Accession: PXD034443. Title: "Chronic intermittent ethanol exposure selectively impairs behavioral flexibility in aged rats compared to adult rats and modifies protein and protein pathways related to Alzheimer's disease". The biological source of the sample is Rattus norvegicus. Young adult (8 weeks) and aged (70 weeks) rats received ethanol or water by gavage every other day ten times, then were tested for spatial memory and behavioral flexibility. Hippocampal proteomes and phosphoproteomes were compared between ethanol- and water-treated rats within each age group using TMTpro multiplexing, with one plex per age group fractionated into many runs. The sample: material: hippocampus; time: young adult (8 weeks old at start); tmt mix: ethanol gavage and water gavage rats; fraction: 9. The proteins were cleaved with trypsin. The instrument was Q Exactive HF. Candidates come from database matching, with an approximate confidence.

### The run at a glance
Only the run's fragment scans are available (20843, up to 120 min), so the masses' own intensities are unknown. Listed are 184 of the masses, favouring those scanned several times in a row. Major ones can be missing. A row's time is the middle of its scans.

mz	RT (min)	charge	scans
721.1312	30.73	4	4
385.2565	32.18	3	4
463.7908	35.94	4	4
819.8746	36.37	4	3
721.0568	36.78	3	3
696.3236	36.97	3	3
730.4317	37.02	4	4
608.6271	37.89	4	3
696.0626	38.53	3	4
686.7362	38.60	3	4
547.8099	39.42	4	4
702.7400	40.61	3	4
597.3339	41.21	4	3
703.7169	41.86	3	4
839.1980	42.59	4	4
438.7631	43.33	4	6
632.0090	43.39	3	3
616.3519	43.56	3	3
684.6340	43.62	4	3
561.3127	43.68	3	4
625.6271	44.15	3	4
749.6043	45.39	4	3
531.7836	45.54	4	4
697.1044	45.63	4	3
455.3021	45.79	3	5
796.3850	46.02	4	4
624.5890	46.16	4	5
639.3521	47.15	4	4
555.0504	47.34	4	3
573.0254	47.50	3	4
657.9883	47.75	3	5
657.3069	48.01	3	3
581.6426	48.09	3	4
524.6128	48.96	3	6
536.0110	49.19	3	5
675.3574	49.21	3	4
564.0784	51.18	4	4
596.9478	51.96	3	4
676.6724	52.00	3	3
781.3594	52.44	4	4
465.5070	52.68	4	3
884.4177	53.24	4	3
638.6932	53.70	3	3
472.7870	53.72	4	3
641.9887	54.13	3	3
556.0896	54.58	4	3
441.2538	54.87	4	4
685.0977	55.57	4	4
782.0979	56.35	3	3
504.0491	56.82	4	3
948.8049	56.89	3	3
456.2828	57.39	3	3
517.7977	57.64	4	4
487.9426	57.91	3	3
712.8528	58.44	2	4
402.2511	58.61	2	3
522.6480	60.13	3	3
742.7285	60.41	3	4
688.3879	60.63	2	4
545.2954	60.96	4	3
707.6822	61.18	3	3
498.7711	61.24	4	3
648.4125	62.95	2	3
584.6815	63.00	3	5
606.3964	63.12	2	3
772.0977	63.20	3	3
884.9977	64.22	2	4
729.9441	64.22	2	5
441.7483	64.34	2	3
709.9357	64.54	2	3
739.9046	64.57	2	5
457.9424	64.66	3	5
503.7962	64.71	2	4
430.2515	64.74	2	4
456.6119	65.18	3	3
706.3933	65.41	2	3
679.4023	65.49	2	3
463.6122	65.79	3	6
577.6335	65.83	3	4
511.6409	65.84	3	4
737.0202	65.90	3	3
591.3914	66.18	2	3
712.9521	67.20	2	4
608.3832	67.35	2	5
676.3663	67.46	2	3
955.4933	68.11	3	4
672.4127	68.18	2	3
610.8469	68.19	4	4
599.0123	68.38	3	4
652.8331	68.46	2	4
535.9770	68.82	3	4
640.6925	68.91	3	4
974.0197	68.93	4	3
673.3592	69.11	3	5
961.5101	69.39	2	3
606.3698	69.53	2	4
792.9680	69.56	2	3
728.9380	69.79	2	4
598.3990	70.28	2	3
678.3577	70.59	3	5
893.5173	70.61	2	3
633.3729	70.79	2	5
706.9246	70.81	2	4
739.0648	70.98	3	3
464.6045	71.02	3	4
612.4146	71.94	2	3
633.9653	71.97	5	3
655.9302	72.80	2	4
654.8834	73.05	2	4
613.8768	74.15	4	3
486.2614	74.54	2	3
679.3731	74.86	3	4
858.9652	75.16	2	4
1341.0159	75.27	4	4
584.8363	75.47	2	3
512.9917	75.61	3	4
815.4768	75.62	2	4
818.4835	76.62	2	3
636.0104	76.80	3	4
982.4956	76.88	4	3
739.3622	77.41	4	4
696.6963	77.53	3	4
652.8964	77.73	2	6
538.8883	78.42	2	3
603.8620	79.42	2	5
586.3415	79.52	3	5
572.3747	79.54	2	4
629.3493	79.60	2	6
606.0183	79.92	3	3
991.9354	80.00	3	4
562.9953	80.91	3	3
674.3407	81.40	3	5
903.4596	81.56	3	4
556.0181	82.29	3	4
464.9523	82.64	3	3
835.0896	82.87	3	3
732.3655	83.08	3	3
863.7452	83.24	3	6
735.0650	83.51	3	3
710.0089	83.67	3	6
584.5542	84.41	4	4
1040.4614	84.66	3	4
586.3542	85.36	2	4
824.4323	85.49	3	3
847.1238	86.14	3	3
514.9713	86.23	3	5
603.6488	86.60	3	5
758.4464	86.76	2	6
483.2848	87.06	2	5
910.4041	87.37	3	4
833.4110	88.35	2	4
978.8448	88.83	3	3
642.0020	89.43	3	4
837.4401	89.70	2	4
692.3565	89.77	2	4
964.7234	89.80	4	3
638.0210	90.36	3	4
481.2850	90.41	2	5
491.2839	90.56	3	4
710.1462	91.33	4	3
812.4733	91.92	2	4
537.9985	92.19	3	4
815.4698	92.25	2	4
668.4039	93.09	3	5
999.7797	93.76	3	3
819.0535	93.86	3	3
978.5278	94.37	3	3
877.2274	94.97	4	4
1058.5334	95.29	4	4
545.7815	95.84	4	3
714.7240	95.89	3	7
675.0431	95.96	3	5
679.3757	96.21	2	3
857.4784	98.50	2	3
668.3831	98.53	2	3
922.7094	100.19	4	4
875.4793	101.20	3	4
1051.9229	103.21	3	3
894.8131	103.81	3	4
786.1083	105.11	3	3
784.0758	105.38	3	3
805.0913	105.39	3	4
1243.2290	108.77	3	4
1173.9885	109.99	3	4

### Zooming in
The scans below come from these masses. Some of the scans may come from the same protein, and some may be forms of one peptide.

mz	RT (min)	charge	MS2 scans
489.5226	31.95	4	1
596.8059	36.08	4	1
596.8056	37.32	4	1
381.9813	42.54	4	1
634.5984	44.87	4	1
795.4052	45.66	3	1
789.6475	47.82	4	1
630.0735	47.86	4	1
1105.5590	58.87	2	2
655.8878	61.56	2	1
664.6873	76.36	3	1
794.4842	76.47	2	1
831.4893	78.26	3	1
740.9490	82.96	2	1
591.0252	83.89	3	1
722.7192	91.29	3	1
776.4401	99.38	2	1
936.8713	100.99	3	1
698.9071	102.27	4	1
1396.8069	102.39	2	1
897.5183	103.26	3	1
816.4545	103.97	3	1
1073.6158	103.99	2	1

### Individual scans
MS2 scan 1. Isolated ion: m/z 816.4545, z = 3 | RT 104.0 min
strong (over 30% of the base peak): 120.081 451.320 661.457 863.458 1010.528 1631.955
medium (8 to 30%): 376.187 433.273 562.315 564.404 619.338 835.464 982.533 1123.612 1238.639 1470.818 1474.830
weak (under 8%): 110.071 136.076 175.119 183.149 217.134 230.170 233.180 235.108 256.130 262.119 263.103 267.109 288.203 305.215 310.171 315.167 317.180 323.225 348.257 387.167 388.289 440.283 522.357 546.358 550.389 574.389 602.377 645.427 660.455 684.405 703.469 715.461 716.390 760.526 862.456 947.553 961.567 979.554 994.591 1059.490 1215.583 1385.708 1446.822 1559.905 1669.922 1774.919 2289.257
Candidates: {"[TMTpro]-QEGPFFLDFNSTVPIK[TMTpro]": "99%"}
Source protein: Calpain-7 (Capn7, Q499T5)
Labelled peaks:
- y1, 451.32
- y2, 564.40
- y3, 661.46
- y4, 760.53
- b1, 433.27
- b2, 562.32
- b3, 619.34
- b4, 716.39
- b5, 863.46
- b6, 1010.53
- b7, 1123.61
- b8, 1238.64
- b9, 1385.71
- a5, 835.46
- a6, 982.53
- internal DF-CO, 235.11
- internal FN, 262.12
- internal DF, 263.10
- internal FLD, 376.19
- imm. F, 120.08
- whole tag, 305.22

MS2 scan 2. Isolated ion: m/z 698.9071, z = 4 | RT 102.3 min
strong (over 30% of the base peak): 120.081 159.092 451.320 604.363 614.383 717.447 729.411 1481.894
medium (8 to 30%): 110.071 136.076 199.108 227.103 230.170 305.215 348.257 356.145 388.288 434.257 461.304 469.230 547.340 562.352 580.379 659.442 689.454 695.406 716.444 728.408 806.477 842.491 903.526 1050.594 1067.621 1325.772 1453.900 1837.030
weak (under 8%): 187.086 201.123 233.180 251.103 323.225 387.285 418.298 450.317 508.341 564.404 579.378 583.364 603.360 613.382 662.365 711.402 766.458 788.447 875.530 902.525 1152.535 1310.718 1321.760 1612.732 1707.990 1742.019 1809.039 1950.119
Candidates: {"[TMTpro]-EIGLWFK[TMTpro]PEELIDYK[TMTpro]": "99%"}
Source protein: Nucleoside diphosphate kinase B (Nme2, P19804)
Labelled peaks:
- y1, 451.32
- y2, 614.38
- y3, 729.41
- y4, 842.49
- y8, 1310.72
- b1, 434.26
- b2, 547.34
- b3, 604.36
- b4, 717.45
- b5, 903.53
- b6, 1050.59
- y3-H2O, 711.40
- a4, 689.45
- a5, 875.53
- internal PE-CO, 199.11
- internal PE, 227.10
- internal PEE, 356.15
- internal PEEL, 469.23
- internal FK[TMTpro], 580.38
- internal WFK[TMTpro], 766.46
- internal K[TMTpro]PEE, 788.45
- internal FK[TMTpro]PE, 806.48
- imm. F, 120.08
- imm. Y, 136.08
- imm. W, 159.09
- whole tag, 305.22

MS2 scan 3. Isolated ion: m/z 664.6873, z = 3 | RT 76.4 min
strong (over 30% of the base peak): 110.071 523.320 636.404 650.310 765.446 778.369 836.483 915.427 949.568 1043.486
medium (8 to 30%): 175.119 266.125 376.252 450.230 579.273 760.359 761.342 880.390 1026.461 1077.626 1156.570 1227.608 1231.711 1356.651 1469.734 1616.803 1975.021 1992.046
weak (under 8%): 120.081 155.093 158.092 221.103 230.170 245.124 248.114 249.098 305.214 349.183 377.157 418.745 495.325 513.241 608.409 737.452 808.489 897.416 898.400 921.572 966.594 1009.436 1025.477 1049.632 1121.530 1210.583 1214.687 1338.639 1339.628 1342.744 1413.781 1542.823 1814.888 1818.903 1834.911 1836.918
Candidates: {"[TMTpro]-AFLEALQHQAETSSR": "99%"}
Source protein: Heat shock protein 75 kDa, mitochondrial (Trap1, Q5XHZ0)
Labelled peaks:
- y1, 175.12
- y3, 349.18
- y4, 450.23
- y5, 579.27
- y6, 650.31
- y7, 778.37
- y8, 915.43
- y9, 1043.49
- y10, 1156.57
- y11, 1227.61
- y12, 1356.65
- y13, 1469.73
- y14, 1616.80
- b1, 376.25
- b2, 523.32
- b3, 636.40
- b4, 765.45
- b5, 836.48
- b6, 949.57
- b7, 1077.63
- b8, 1214.69
- b9, 1342.74
- b10, 1413.78
- b11, 1542.82
- y1-NH3, 158.09
- y2-NH3, 245.12
- y7-H2O, 760.36
- y7-NH3, 761.34
- y8-H2O, 897.42
- y8-NH3, 898.40
- y9-H2O, 1025.48
- y9-NH3, 1026.46
- y9-H2O²⁺, 513.24
- y11-NH3, 1210.58
- y12-H2O, 1338.64
- y12-NH3, 1339.63
- a2, 495.33
- a3, 608.41
- a4, 737.45
- a5, 808.49
- a6, 921.57
- a7, 1049.63
- precursor, 1992.05
- internal QH, 266.13
- imm. H, 110.07
- imm. F, 120.08
- whole tag, 305.21

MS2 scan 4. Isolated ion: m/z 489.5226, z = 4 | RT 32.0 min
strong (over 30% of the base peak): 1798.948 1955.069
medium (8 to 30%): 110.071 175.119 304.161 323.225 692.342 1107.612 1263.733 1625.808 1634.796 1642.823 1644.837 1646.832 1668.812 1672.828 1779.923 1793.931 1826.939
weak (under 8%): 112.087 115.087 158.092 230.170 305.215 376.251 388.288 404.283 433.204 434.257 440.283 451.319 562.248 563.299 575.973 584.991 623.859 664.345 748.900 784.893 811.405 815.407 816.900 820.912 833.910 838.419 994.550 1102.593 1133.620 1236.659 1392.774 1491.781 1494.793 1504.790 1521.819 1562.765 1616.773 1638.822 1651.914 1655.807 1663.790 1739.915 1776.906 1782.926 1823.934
Candidates: {"[TMTpro]-EEELRK[TMTpro]EEER": "99%"}
Source protein: Drebrin (Dbn1, Q07266)
Labelled peaks:
- y1, 175.12
- y2, 304.16
- y3, 433.20
- y4, 562.25
- y5, 994.55
- y7, 1263.73
- y8, 1392.77
- y9, 1521.82
- b1, 434.26
- b2, 563.30
- b3, 692.34
- b8, 1651.91
- y1-NH3, 158.09
- y6-NH3, 1133.62
- y7-NH3²⁺, 623.86
- y9-NH3, 1504.79
- a3, 664.35
- precursor, 1955.07
- imm. R-NH3, 112.09
- whole tag, 305.22

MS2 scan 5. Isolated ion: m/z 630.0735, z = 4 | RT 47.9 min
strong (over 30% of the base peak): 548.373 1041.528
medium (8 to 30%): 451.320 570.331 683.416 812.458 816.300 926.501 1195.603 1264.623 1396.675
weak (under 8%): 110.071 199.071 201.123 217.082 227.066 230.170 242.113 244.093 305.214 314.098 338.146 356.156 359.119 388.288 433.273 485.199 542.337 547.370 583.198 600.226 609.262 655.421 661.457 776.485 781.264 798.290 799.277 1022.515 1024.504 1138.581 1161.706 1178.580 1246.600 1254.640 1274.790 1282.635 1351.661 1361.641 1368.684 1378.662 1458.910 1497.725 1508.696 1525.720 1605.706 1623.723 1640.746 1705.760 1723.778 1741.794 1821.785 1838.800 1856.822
Candidates: {"[TMTpro]-QHLENDPGSNEDTDIPK[TMTpro]": "99%"}
Source protein: Thioredoxin-like protein 1 (Txnl1, Q920J4)
Labelled peaks:
- y1, 451.32
- y2, 548.37
- y3, 661.46
- y4, 776.49
- b1, 433.27
- b2, 570.33
- b3, 683.42
- b4, 812.46
- b5, 926.50
- b6, 1041.53
- b7, 1138.58
- b8, 1195.60
- b9, 1282.64
- b10, 1396.68
- b11, 1525.72
- b12, 1640.75
- b13, 1741.79
- b14, 1856.82
- b6-NH3, 1024.50
- b8-NH3, 1178.58
- b9-H2O, 1264.62
- b10-H2O, 1378.66
- b11-NH3, 1508.70
- b12-NH3, 1623.72
- b13-H2O, 1723.78
- b14-H2O, 1838.80
- a2, 542.34
- a3, 655.42
- a9, 1254.64
- a10, 1368.68
- a11, 1497.73
- internal DT-H2O, 199.07
- internal DT, 217.08
- internal PGS, 242.11
- internal EN, 244.09
- internal PGSN, 356.16
- internal END, 359.12
- internal PGSNE, 485.20
- internal PGSNED, 600.23
- imm. H, 110.07
- whole tag, 305.21

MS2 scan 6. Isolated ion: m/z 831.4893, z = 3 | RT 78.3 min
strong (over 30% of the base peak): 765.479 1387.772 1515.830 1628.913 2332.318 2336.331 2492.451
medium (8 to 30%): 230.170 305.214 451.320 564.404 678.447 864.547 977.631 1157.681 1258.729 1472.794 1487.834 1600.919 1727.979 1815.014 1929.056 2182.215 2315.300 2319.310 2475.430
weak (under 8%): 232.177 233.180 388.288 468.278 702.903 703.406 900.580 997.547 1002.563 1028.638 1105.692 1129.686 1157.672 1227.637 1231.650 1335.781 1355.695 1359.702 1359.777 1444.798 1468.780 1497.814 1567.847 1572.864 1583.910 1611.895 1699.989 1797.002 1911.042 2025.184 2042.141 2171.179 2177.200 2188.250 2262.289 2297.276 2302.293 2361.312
Candidates: {"[TMTpro]-YK[TMTpro]QETEQLVSNLK[TMTpro]": "99%"}
Source protein: Unconventional myosin-Va (Myo5a, Q9QYF3)
Labelled peaks:
- y1, 451.32
- y2, 564.40
- y3, 678.45
- y4, 765.48
- y5, 864.55
- y6, 977.63
- y7, 1105.69
- y9, 1335.78
- y12, 2025.18
- b1, 468.28
- b2, 900.58
- b3, 1028.64
- b4, 1157.68
- b5, 1258.73
- b6, 1387.77
- b7, 1515.83
- b8, 1628.91
- b9, 1727.98
- b10, 1815.01
- b11, 1929.06
- b12, 2042.14
- b7-H2O, 1497.81
- b8-NH3, 1611.90
- b10-H2O, 1797.00
- b11-H2O, 1911.04
- a4, 1129.69
- a6, 1359.78
- a7, 1487.83
- a8, 1600.92
- a9, 1699.99
- precursor, 2492.45
- whole tag, 305.21

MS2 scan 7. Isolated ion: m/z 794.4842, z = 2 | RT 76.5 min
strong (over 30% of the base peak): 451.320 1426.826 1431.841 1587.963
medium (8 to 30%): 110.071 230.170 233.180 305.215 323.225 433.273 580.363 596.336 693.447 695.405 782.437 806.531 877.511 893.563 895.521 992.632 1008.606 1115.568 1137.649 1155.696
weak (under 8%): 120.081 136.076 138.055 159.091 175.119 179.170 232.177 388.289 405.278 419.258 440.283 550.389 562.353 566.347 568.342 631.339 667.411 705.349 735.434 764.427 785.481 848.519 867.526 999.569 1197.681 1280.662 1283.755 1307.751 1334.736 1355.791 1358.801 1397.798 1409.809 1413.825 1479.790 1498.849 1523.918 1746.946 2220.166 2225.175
Candidates: {"[TMTpro]-QYVSIIEK[TMTpro]": "99%"}
Source protein: Lanosterol 14-alpha demethylase (Cyp51a1, Q64654)
Labelled peaks:
- y1, 451.32
- y2, 580.36
- y3, 693.45
- y4, 806.53
- y5, 893.56
- y6, 992.63
- y7, 1155.70
- b1, 433.27
- b2, 596.34
- b3, 695.41
- b4, 782.44
- b5, 895.52
- b6, 1008.61
- b7, 1137.65
- y2-H2O, 562.35
- b4-H2O, 764.43
- b5-H2O, 877.51
- a1, 405.28
- a2, 568.34
- a3, 667.41
- a5, 867.53
- precursor-H2O²⁺, 785.48
- precursor, 1587.96
- imm. Y, 136.08
- whole tag, 305.22

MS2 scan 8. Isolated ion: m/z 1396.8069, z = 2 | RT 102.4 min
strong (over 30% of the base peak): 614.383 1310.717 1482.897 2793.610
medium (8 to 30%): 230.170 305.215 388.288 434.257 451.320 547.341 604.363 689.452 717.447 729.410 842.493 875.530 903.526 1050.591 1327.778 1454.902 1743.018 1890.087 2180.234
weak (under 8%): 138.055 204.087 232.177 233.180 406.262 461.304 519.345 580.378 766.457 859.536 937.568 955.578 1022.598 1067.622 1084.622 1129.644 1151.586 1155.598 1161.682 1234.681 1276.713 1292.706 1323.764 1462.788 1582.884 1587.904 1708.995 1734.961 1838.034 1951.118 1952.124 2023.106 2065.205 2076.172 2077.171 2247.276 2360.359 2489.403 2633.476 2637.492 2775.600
The same neutral mass as scan 2, at another charge and at about the same time. Recurring here: that scan's b4, b5, b6, y1, y2, y3, y4 and y8.
Candidates: {"[TMTpro]-EIGLWFK[TMTpro]PEELIDYK[TMTpro]": "99%"}
Source protein: Nucleoside diphosphate kinase B (Nme2, P19804)
Labelled peaks:
- y1, 451.32
- y2, 614.38
- y3, 729.41
- y4, 842.49
- y5, 955.58
- y6, 1084.62
- y8, 1310.72
- y9, 1743.02
- y10, 1890.09
- y11, 2076.17
- b1, 434.26
- b2, 547.34
- b3, 604.36
- b4, 717.45
- b5, 903.53
- b6, 1050.59
- b7, 1482.90
- b9, 1709.00
- b10, 1838.03
- b11, 1951.12
- y5-H2O, 937.57
- y8-H2O, 1292.71
- a1, 406.26
- a2, 519.35
- a4, 689.45
- a5, 875.53
- a6, 1022.60
- a7, 1454.90
- internal FK[TMTpro], 580.38
- internal WFK[TMTpro], 766.46
- whole tag, 305.22
- b11 M+1, 1952.12
- y11 M+1, 2077.17

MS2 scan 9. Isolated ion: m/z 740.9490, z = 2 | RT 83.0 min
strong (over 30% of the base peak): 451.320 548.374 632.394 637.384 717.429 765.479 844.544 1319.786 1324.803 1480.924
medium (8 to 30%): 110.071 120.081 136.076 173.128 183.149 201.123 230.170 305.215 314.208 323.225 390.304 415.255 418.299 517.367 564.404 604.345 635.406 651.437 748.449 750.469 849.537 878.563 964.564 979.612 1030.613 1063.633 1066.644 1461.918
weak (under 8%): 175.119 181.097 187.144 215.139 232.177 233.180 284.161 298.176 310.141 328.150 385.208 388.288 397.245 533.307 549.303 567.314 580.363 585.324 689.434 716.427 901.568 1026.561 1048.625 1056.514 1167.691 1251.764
Candidates: {"SLLTSTINSIK[TMTpro]": "99%"}
Source protein: Unconventional myosin-Va (Myo5a, Q9QYF3)
Labelled peaks:
- y1, 451.32
- y2, 564.40
- y3, 651.44
- y4, 765.48
- y5, 878.56
- y6, 979.61
- y7, 1066.64
- y8, 1167.69
- b2, 201.12
- b3, 314.21
- b4, 415.26
- y4-NH3, 748.45
- y7-H2O, 1048.63
- b4-H2O, 397.25
- b6-H2O, 585.32
- a2, 173.13
- whole tag, 305.22

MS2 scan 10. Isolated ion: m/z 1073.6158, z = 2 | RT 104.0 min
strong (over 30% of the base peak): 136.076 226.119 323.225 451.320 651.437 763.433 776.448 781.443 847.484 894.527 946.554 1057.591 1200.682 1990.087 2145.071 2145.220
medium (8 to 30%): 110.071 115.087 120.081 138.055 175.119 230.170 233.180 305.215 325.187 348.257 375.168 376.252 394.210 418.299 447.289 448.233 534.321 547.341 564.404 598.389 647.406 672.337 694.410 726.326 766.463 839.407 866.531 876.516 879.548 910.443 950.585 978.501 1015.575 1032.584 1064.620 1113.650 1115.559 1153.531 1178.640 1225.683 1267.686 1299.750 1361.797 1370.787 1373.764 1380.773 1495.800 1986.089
Candidates: {"[TMTpro]-AASLEAVSYAIDSLK[TMTpro]": "99%"}
Source protein: Molybdopterin synthase catalytic subunit (Mocs2, Q6AY59)
Labelled peaks:
- y1, 451.32
- y2, 564.40
- y3, 651.44
- y4, 766.46
- y5, 879.55
- y6, 950.59
- y7, 1113.65
- y8, 1200.68
- y9, 1299.75
- y10, 1370.79
- b1, 376.25
- b2, 447.29
- b3, 534.32
- b4, 647.41
- b5, 776.45
- b6, 847.48
- b7, 946.55
- b10, 1267.69
- b11, 1380.77
- b12, 1495.80
- b8-H2O, 1015.58
- b9-H2O, 1178.64
- a1, 348.26
- precursor-H2O²⁺, 1064.62
- imm. Y, 136.08
- whole tag, 305.22

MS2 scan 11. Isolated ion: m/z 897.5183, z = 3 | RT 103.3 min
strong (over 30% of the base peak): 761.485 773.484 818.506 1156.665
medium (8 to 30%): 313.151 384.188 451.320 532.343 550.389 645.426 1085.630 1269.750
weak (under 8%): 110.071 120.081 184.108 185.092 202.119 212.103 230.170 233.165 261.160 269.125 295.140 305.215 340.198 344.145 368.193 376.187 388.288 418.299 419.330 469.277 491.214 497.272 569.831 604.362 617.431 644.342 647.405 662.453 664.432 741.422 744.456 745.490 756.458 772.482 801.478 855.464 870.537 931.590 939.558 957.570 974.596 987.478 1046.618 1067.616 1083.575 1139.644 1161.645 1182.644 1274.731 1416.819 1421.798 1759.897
Candidates: {"[TMTpro]-LNLQPSQAIFLDDLGPNVK[TMTpro]": "99%"}
Source protein: Acyl-CoA dehydrogenase family, member 10 (Acad10, A0ABZ3NNP8)
Labelled peaks:
- y1, 451.32
- y2, 550.39
- y3, 664.43
- y4, 761.49
- y5, 818.51
- y6, 931.59
- y7, 1046.62
- y8, 1161.65
- y9, 1274.73
- y10, 1421.80
- b1, 418.30
- b2, 532.34
- b3, 645.43
- b4, 773.48
- b5, 870.54
- b6, 957.57
- b7, 1085.63
- b8, 1156.67
- b9, 1269.75
- b10, 1416.82
- y3-NH3, 647.41
- y4-NH3, 744.46
- y5-NH3, 801.48
- b4-NH3, 756.46
- b6-H2O, 939.56
- b7-H2O, 1067.62
- b8-NH3, 1139.64
- a3, 617.43
- a4, 745.49
- internal PN-CO, 184.11
- internal PS, 185.09
- internal PN, 212.10
- internal IF-CO, 233.17
- internal IF, 261.16
- internal GPN, 269.13
- internal QPS-H2O, 295.14
- internal QPS, 313.15
- internal LDD, 344.15
- internal GPNV, 368.19
- internal FLD, 376.19
- internal PSQA, 384.19
- internal FLDD, 491.21
- internal PSQAI, 497.27
- internal PSQAIF, 644.34
- imm. F, 120.08
- whole tag, 305.22

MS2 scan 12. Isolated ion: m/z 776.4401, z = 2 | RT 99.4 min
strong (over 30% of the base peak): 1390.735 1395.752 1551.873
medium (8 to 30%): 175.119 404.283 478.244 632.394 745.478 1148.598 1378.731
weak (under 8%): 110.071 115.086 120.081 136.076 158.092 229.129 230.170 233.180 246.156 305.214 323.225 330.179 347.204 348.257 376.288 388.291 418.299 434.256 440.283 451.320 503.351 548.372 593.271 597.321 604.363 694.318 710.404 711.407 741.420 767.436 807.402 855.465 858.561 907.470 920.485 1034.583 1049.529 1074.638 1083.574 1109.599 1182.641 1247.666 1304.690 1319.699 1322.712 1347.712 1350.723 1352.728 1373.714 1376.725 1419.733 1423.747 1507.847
Candidates: {"[TMTpro]-VVEILTDMTAR": "99%"}
Source protein: Growth factor receptor-bound protein 10 (Grb10, P0CE43)
Labelled peaks:
- y1, 175.12
- y2, 246.16
- y3, 347.20
- y4, 478.24
- y5, 593.27
- y6, 694.32
- y7, 807.40
- y8, 920.49
- y9, 1049.53
- y10, 1148.60
- b1, 404.28
- b2, 503.35
- b3, 632.39
- b4, 745.48
- b5, 858.56
- b7, 1074.64
- y1-NH3, 158.09
- y2-NH3, 229.13
- y3-NH3, 330.18
- a1, 376.29
- precursor-H2O²⁺, 767.44
- precursor, 1551.87
- whole tag, 305.21

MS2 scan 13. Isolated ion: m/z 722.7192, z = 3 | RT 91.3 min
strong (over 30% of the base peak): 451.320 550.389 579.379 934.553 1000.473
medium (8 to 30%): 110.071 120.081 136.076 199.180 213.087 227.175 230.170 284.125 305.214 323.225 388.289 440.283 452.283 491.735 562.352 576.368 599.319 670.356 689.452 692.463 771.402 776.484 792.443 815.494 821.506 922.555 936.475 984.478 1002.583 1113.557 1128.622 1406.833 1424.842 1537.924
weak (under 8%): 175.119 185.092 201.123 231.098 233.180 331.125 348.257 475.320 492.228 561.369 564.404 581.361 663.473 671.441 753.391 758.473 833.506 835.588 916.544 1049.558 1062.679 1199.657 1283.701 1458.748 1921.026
Candidates: {"[TMTpro]-FM[Oxidation]ATNDLMTELQK[TMTpro]": "99%"}
Source protein: Cullin-associated NEDD8-dissociated protein 1 (Cand1, P97536)
Labelled peaks:
- y1, 451.32
- y2, 579.38
- y3, 692.46
- y4, 821.51
- y5, 922.56
- b1, 452.28
- b2, 599.32
- b3, 670.36
- b4, 771.40
- b6, 1000.47
- b7, 1113.56
- y2-H2O, 561.37
- y2-NH3, 562.35
- b4-H2O, 753.39
- b6-CH4SO, 936.48
- b7-CH4SO, 1049.56
- internal TE-H2O, 213.09
- internal TE, 231.10
- internal TND, 331.13
- imm. F, 120.08
- whole tag, 305.21

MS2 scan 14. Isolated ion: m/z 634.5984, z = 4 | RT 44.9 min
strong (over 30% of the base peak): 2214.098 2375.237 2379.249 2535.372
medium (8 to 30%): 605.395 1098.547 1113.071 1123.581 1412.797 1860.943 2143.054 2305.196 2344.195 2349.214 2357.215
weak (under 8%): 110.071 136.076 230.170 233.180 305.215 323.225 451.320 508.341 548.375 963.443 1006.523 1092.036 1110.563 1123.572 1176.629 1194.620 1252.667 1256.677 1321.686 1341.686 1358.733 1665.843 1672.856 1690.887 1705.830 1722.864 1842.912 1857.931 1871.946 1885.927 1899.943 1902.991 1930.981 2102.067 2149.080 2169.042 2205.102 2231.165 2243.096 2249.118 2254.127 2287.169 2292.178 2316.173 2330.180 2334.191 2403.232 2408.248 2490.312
Candidates: unknown

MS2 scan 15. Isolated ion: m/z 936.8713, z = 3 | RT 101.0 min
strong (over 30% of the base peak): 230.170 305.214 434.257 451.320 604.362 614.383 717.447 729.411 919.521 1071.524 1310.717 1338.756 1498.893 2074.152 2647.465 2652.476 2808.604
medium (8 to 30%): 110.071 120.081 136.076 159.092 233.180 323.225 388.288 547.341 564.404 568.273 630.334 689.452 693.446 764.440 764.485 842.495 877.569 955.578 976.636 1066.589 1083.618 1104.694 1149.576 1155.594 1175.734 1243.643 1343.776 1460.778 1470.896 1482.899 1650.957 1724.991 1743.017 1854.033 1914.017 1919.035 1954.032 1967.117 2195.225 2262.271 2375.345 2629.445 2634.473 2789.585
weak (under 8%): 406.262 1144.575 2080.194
Compared with scan 2, this peptide measures about 15.99 Da heavier. The peaks in common include that scan's b2, b3, b4, y1, y2, y3, y4 and y8. Shifted by that mass: scan 2's b5 to 919.52, b6 to 1066.59.
Candidates: {"[TMTpro]-EIGLW[Oxidation]FK[TMTpro]PEELIDYK[TMTpro]": "90%"}
Source protein: Nucleoside diphosphate kinase B (Nme2, P19804)
Labelled peaks:
- y1, 451.32
- y2, 614.38
- y3, 729.41
- y4, 842.50
- y5, 955.58
- y8, 1310.72
- y9, 1743.02
- y13, 2262.27
- y14, 2375.35
- b1, 434.26
- b2, 547.34
- b3, 604.36
- b4, 717.45
- b5, 919.52
- b6, 1066.59
- b7, 1498.89
- b9, 1724.99
- b10, 1854.03
- b11, 1967.12
- b12, 2080.19
- b13, 2195.23
- y11-H2O, 2074.15
- a1, 406.26
- a4, 689.45
- a7, 1470.90
- precursor, 2808.60
- imm. F, 120.08
- imm. Y, 136.08
- imm. W, 159.09
- whole tag, 305.21

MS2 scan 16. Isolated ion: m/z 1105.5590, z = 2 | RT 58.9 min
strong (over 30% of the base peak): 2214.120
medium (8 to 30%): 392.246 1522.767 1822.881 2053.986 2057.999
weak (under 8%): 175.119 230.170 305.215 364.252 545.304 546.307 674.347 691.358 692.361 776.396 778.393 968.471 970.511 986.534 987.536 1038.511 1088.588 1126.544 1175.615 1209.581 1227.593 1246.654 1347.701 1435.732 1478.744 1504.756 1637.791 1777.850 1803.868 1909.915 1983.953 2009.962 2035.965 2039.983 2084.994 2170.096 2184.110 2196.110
Candidates: {"[TMTpro]-SPSDSSTASTPITEQIER": "90%"}
Source protein: Drebrin (Dbn1, Q07266)
Labelled peaks:
- y1, 175.12
- y4, 545.30
- y5, 674.35
- b1, 392.25
- b4, 691.36
- b5, 778.39
- b12, 1435.73
- a1, 364.25
- whole tag, 305.22

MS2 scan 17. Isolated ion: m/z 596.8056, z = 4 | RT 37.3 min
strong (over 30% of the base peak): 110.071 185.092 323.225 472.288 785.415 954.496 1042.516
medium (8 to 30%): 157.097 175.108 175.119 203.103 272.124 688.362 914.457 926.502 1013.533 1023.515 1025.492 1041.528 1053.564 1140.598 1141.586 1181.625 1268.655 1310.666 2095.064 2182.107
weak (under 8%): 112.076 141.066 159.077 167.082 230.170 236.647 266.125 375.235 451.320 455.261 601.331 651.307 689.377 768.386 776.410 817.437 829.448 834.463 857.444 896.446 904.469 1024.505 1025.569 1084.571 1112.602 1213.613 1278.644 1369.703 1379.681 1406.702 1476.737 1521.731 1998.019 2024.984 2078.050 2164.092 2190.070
Candidates: {"[TMTpro]-TTSPATDAGHVQEPSEPSLR": "99%"}
Source protein: Aminoacyl tRNA synthase complex-interacting multifunctional protein 2 (Aimp2, Q32PX2)
Labelled peaks:
- y1, 175.12
- y3, 375.24
- y4, 472.29
- y4²⁺, 236.65
- y5, 601.33
- y6, 688.36
- y7, 785.42
- y8, 914.46
- y9, 1042.52
- y10, 1141.59
- y11, 1278.64
- y13, 1406.70
- y14, 1521.73
- y4-NH3, 455.26
- y7-NH3, 768.39
- y8-H2O, 896.45
- y9-H2O, 1024.51
- y9-NH3, 1025.49
- internal SP-CO, 157.10
- internal SP-H2O, 167.08
- internal SP, 185.09
- internal AGH, 266.13
- imm. H, 110.07

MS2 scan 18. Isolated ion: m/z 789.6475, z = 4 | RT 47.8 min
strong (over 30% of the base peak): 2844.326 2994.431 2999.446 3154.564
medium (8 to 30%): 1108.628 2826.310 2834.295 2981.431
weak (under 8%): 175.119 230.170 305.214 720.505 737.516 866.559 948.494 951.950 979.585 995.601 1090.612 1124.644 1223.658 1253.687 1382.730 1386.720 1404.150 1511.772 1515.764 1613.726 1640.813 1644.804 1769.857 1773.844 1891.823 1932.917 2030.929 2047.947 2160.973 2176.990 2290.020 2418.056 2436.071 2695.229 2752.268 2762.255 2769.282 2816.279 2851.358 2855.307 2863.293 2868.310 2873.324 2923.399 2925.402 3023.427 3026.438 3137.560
Candidates: {"[TMTpro]-K[TMTpro]EEEEEEEEYDEGSN[Deamidated]LK[TMTpro]R": "95%"}
Source protein: Malectin (Mlec, Q5FVQ4)
Labelled peaks:
- y1, 175.12
- y3, 720.51
- y6, 979.59
- y7, 1108.63
- y8, 1223.66
- y9, 1386.72
- y10, 1515.76
- y11, 1644.80
- y12, 1773.84
- y13²⁺, 951.95
- y15, 2160.97
- y16, 2290.02
- b1, 737.52
- b2, 866.56
- b3, 995.60
- b4, 1124.64
- b5, 1253.69
- b6, 1382.73
- b7, 1511.77
- b8, 1640.81
- b9, 1769.86
- b10, 1932.92
- b11, 2047.95
- b12, 2176.99
- b15, 2436.07
- b17, 2981.43
- y7-H2O, 1090.61
- b11-NH3, 2030.93
- b15-H2O, 2418.06
- whole tag, 305.21

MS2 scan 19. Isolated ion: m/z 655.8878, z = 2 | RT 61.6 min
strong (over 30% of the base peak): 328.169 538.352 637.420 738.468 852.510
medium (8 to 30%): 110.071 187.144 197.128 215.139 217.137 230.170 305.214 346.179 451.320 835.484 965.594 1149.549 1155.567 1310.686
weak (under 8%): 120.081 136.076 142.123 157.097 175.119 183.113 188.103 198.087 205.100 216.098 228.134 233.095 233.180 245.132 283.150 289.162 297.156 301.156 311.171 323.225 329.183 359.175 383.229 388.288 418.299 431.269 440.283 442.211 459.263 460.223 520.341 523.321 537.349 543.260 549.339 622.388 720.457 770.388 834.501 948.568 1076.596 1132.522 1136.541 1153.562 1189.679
Candidates: {"LTMLNTVSK[TMTpro]": "99%"}
Source protein: Endophilin-A2 (Sh3gl1, O35964)
Labelled peaks:
- y1, 451.32
- y2, 538.35
- y3, 637.42
- y4, 738.47
- y5, 852.51
- y6, 965.59
- b2, 215.14
- b3, 346.18
- b4, 459.26
- y2-H2O, 520.34
- y4-H2O, 720.46
- y5-H2O, 834.50
- y5-NH3, 835.48
- y6-NH3, 948.57
- b2-H2O, 197.13
- b3-H2O, 328.17
- a2, 187.14
- a4, 431.27
- internal NT-CO, 188.10
- internal NT-H2O, 198.09
- internal TM-CO, 205.10
- internal NT, 216.10
- internal ML-CO, 217.14
- internal LN, 228.13
- internal TM, 233.10
- internal ML, 245.13
- internal LNT-H2O, 311.17
- internal LNT, 329.18
- internal MLN, 359.18
- internal TMLN, 460.22
- whole tag, 305.21

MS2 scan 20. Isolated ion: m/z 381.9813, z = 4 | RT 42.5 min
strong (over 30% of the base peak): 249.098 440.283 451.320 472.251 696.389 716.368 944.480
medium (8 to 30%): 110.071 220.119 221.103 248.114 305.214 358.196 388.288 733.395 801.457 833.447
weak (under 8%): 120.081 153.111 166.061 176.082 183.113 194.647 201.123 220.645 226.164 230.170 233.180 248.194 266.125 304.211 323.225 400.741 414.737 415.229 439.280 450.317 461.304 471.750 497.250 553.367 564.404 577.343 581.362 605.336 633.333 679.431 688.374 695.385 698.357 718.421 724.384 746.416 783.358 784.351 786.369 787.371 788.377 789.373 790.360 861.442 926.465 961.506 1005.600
Candidates: {"[TMTpro]-QHYIDLK[TMTpro]": "90%"}
Source protein: Nucleoside diphosphate kinase B (Nme2, P19804)
Labelled peaks:
- y1, 451.32
- y1²⁺, 226.16
- y2, 564.40
- y3, 679.43
- b3, 733.40
- b5, 961.51
- b3-NH3, 716.37
- b3-H2O²⁺, 358.20
- b4-H2O²⁺, 414.74
- b4-NH3²⁺, 415.23
- b5-NH3, 944.48
- b5-H2O²⁺, 472.25
- imm. H, 110.07
- whole tag, 305.21

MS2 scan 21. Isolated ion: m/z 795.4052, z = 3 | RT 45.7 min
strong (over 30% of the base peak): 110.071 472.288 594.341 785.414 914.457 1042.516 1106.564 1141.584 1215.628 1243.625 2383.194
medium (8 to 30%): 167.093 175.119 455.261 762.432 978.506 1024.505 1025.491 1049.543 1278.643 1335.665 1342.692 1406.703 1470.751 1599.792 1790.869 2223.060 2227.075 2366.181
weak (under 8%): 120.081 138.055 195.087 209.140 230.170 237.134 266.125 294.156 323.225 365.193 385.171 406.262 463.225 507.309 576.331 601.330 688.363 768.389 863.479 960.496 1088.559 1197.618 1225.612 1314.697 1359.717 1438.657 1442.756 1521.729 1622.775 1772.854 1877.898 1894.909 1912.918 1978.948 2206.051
The same neutral mass as scan 17, in a different charge state, but 8 min later. The peaks in common include that scan's y6, y7, y8, y9, y10, y11, y13 and y14.
Candidates: {"[TMTpro]-TTSPATDAGHVQEPSEPSLR": "99%"}
Source protein: Aminoacyl tRNA synthase complex-interacting multifunctional protein 2 (Aimp2, Q32PX2)
Labelled peaks:
- y1, 175.12
- y4, 472.29
- y5, 601.33
- y6, 688.36
- y7, 785.41
- y8, 914.46
- y9, 1042.52
- y10, 1141.58
- y11, 1278.64
- y12, 1335.67
- y13, 1406.70
- y14, 1521.73
- y15, 1622.78
- y17, 1790.87
- y18, 1877.90
- y19, 1978.95
- b1, 406.26
- b2, 507.31
- b3, 594.34
- b5, 762.43
- b6, 863.48
- b7, 978.51
- b8, 1049.54
- b9, 1106.56
- b10, 1243.63
- b11, 1342.69
- b12, 1470.75
- b13, 1599.79
- b16, 1912.92
- y4-NH3, 455.26
- y7-NH3, 768.39
- y9-H2O, 1024.51
- y9-NH3, 1025.49
- y17-H2O, 1772.85
- b3-H2O, 576.33
- b7-H2O, 960.50
- b9-H2O, 1088.56
- b10-H2O, 1225.61
- b16-H2O, 1894.91
- a10, 1215.63
- a11, 1314.70
- a12, 1442.76
- internal GH-CO, 167.09
- internal GH, 195.09
- internal HV-CO, 209.14
- internal HV, 237.13
- internal AGH, 266.13
- internal GHV, 294.16
- internal HVQ, 365.19
- internal PATD, 385.17
- imm. H, 110.07

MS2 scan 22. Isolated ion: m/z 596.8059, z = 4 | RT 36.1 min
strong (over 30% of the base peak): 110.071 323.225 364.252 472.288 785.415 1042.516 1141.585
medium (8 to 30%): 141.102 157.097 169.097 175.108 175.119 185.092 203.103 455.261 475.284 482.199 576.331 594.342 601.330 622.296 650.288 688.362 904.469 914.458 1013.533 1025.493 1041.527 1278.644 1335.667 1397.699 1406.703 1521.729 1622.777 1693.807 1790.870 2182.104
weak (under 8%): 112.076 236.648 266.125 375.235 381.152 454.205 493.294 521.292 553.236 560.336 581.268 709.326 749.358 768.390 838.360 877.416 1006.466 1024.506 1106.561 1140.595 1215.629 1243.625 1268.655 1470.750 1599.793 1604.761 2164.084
The same neutral mass as scan 21, at another charge, but 10 min earlier. Recurring here: that scan's y9, y10, y11, y12, y13, y14, y15 and y17.
Candidates: {"[TMTpro]-TTSPATDAGHVQEPSEPSLR": "90%", "[TMTpro]-TSTPATDAGHVQEPSEPSLR": "5%"}
The order of two neighbouring residues is in doubt.
Source protein: Aminoacyl tRNA synthase complex-interacting multifunctional protein 2 (Aimp2, Q32PX2)
Labelled peaks under the best match:
- y1, 175.12
- y3, 375.24
- y4, 472.29
- y4²⁺, 236.65
- y5, 601.33
- y6, 688.36
- y7, 785.42
- y8, 914.46
- y9, 1042.52
- y10, 1141.59
- y11, 1278.64
- y12, 1335.67
- y13, 1406.70
- y14, 1521.73
- y15, 1622.78
- y16, 1693.81
- y17, 1790.87
- b3, 594.34
- b9, 1106.56
- b10, 1243.63
- b12, 1470.75
- b13, 1599.79
- y4-NH3, 455.26
- y7-NH3, 768.39
- y9-H2O, 1024.51
- y9-NH3, 1025.49
- y15-H2O, 1604.76
- b3-H2O, 576.33
- a10, 1215.63
- internal PA-CO, 141.10
- internal SP-CO, 157.10
- internal PA, 169.10
- internal SP, 185.09
- internal AGH, 266.13
- internal DAGH, 381.15
- imm. H, 110.07

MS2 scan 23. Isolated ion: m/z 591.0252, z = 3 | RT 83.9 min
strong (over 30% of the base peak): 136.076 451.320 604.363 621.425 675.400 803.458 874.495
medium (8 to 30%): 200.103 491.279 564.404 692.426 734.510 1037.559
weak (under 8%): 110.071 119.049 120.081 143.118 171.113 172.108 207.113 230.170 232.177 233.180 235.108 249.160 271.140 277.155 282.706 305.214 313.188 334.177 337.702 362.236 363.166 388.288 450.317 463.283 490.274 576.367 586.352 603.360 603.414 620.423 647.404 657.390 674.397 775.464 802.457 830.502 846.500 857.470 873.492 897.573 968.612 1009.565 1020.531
Candidates: {"[TMTpro]-GEIAQAYIGLK[TMTpro]": "99%"}
Source protein: Unconventional myosin-Va (Myo5a, Q9QYF3)
Labelled peaks:
- y1, 451.32
- y2, 564.40
- y2²⁺, 282.71
- y3, 621.43
- y4, 734.51
- y5, 897.57
- y6, 968.61
- b1, 362.24
- b2, 491.28
- b3, 604.36
- b4, 675.40
- b5, 803.46
- b6, 874.50
- b7, 1037.56
- y3-H2O, 603.41
- b3-H2O, 586.35
- b4-H2O, 657.39
- b6-NH3, 857.47
- b7-NH3, 1020.53
- a2, 463.28
- a3, 576.37
- a4, 647.40
- a5, 775.46
- a6, 846.50
- a7, 1009.57
- internal IG-CO, 143.12
- internal IG, 171.11
- internal AQ-CO, 172.11
- internal AQ, 200.10
- internal AY-CO, 207.11
- internal AY, 235.11
- internal YI-CO, 249.16
- internal AQA, 271.14
- internal YI, 277.16
- internal IAQ, 313.19
- internal YIG, 334.18
- internal QAY, 363.17
- imm. Y, 136.08
- whole tag, 305.21

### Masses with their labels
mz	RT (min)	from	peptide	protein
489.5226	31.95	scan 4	[TMTpro]-EEELRK[TMTpro]EEER	Dbn1
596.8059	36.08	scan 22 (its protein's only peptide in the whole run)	[TMTpro]-TTSPATDAGHVQEPSEPSLR	Aimp2 (rests on one peptide)
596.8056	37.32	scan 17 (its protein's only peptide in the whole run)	[TMTpro]-TTSPATDAGHVQEPSEPSLR	Aimp2 (rests on one peptide)
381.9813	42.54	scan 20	[TMTpro]-QHYIDLK[TMTpro]	Nme2
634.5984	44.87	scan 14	no label	-
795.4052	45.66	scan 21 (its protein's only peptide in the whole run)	[TMTpro]-TTSPATDAGHVQEPSEPSLR	Aimp2 (rests on one peptide)
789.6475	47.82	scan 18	[TMTpro]-K[TMTpro]EEEEEEEEYDEGSN[Deamidated]LK[TMTpro]R	Mlec
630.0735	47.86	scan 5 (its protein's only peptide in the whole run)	[TMTpro]-QHLENDPGSNEDTDIPK[TMTpro]	Txnl1 (rests on one peptide)
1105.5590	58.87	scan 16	[TMTpro]-SPSDSSTASTPITEQIER	Dbn1
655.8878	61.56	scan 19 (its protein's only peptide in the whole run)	LTMLNTVSK[TMTpro]	Sh3gl1 (rests on one peptide)
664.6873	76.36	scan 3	[TMTpro]-AFLEALQHQAETSSR	Trap1
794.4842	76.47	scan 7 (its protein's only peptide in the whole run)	[TMTpro]-QYVSIIEK[TMTpro]	Cyp51a1 (rests on one peptide)
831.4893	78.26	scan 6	[TMTpro]-YK[TMTpro]QETEQLVSNLK[TMTpro]	Myo5a
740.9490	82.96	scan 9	SLLTSTINSIK[TMTpro]	Myo5a
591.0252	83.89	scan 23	[TMTpro]-GEIAQAYIGLK[TMTpro]	Myo5a
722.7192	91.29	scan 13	[TMTpro]-FM[Oxidation]ATNDLMTELQK[TMTpro]	Cand1
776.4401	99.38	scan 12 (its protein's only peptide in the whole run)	[TMTpro]-VVEILTDMTAR	Grb10 (rests on one peptide)
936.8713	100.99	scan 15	[TMTpro]-EIGLW[Oxidation]FK[TMTpro]PEELIDYK[TMTpro]	Nme2
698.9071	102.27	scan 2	[TMTpro]-EIGLWFK[TMTpro]PEELIDYK[TMTpro]	Nme2
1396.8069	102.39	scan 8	[TMTpro]-EIGLWFK[TMTpro]PEELIDYK[TMTpro]	Nme2
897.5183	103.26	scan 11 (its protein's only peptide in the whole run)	[TMTpro]-LNLQPSQAIFLDDLGPNVK[TMTpro]	Acad10 (rests on one peptide)
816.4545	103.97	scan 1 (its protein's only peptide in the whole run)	[TMTpro]-QEGPFFLDFNSTVPIK[TMTpro]	Capn7 (rests on one peptide)
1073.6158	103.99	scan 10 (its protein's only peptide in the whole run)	[TMTpro]-AASLEAVSYAIDSLK[TMTpro]	Mocs2 (rests on one peptide)

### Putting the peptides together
- Scans 2, 8, 15 and 20: 2 peptides of Nucleoside diphosphate kinase B (Nme2, P19804). These scans cover residues 50-56 and 129-143 of its 152 residues.
- Scans 4 and 16: 2 peptides of Drebrin (Dbn1, Q07266). These scans cover residues 187-196 and 383-400 of its 707 residues.
- Scans 6, 9 and 23: 3 peptides of Unconventional myosin-Va (Myo5a, Q9QYF3). These scans cover residues 1016-1028, 1306-1316 and 1504-1514 of its 1828 residues.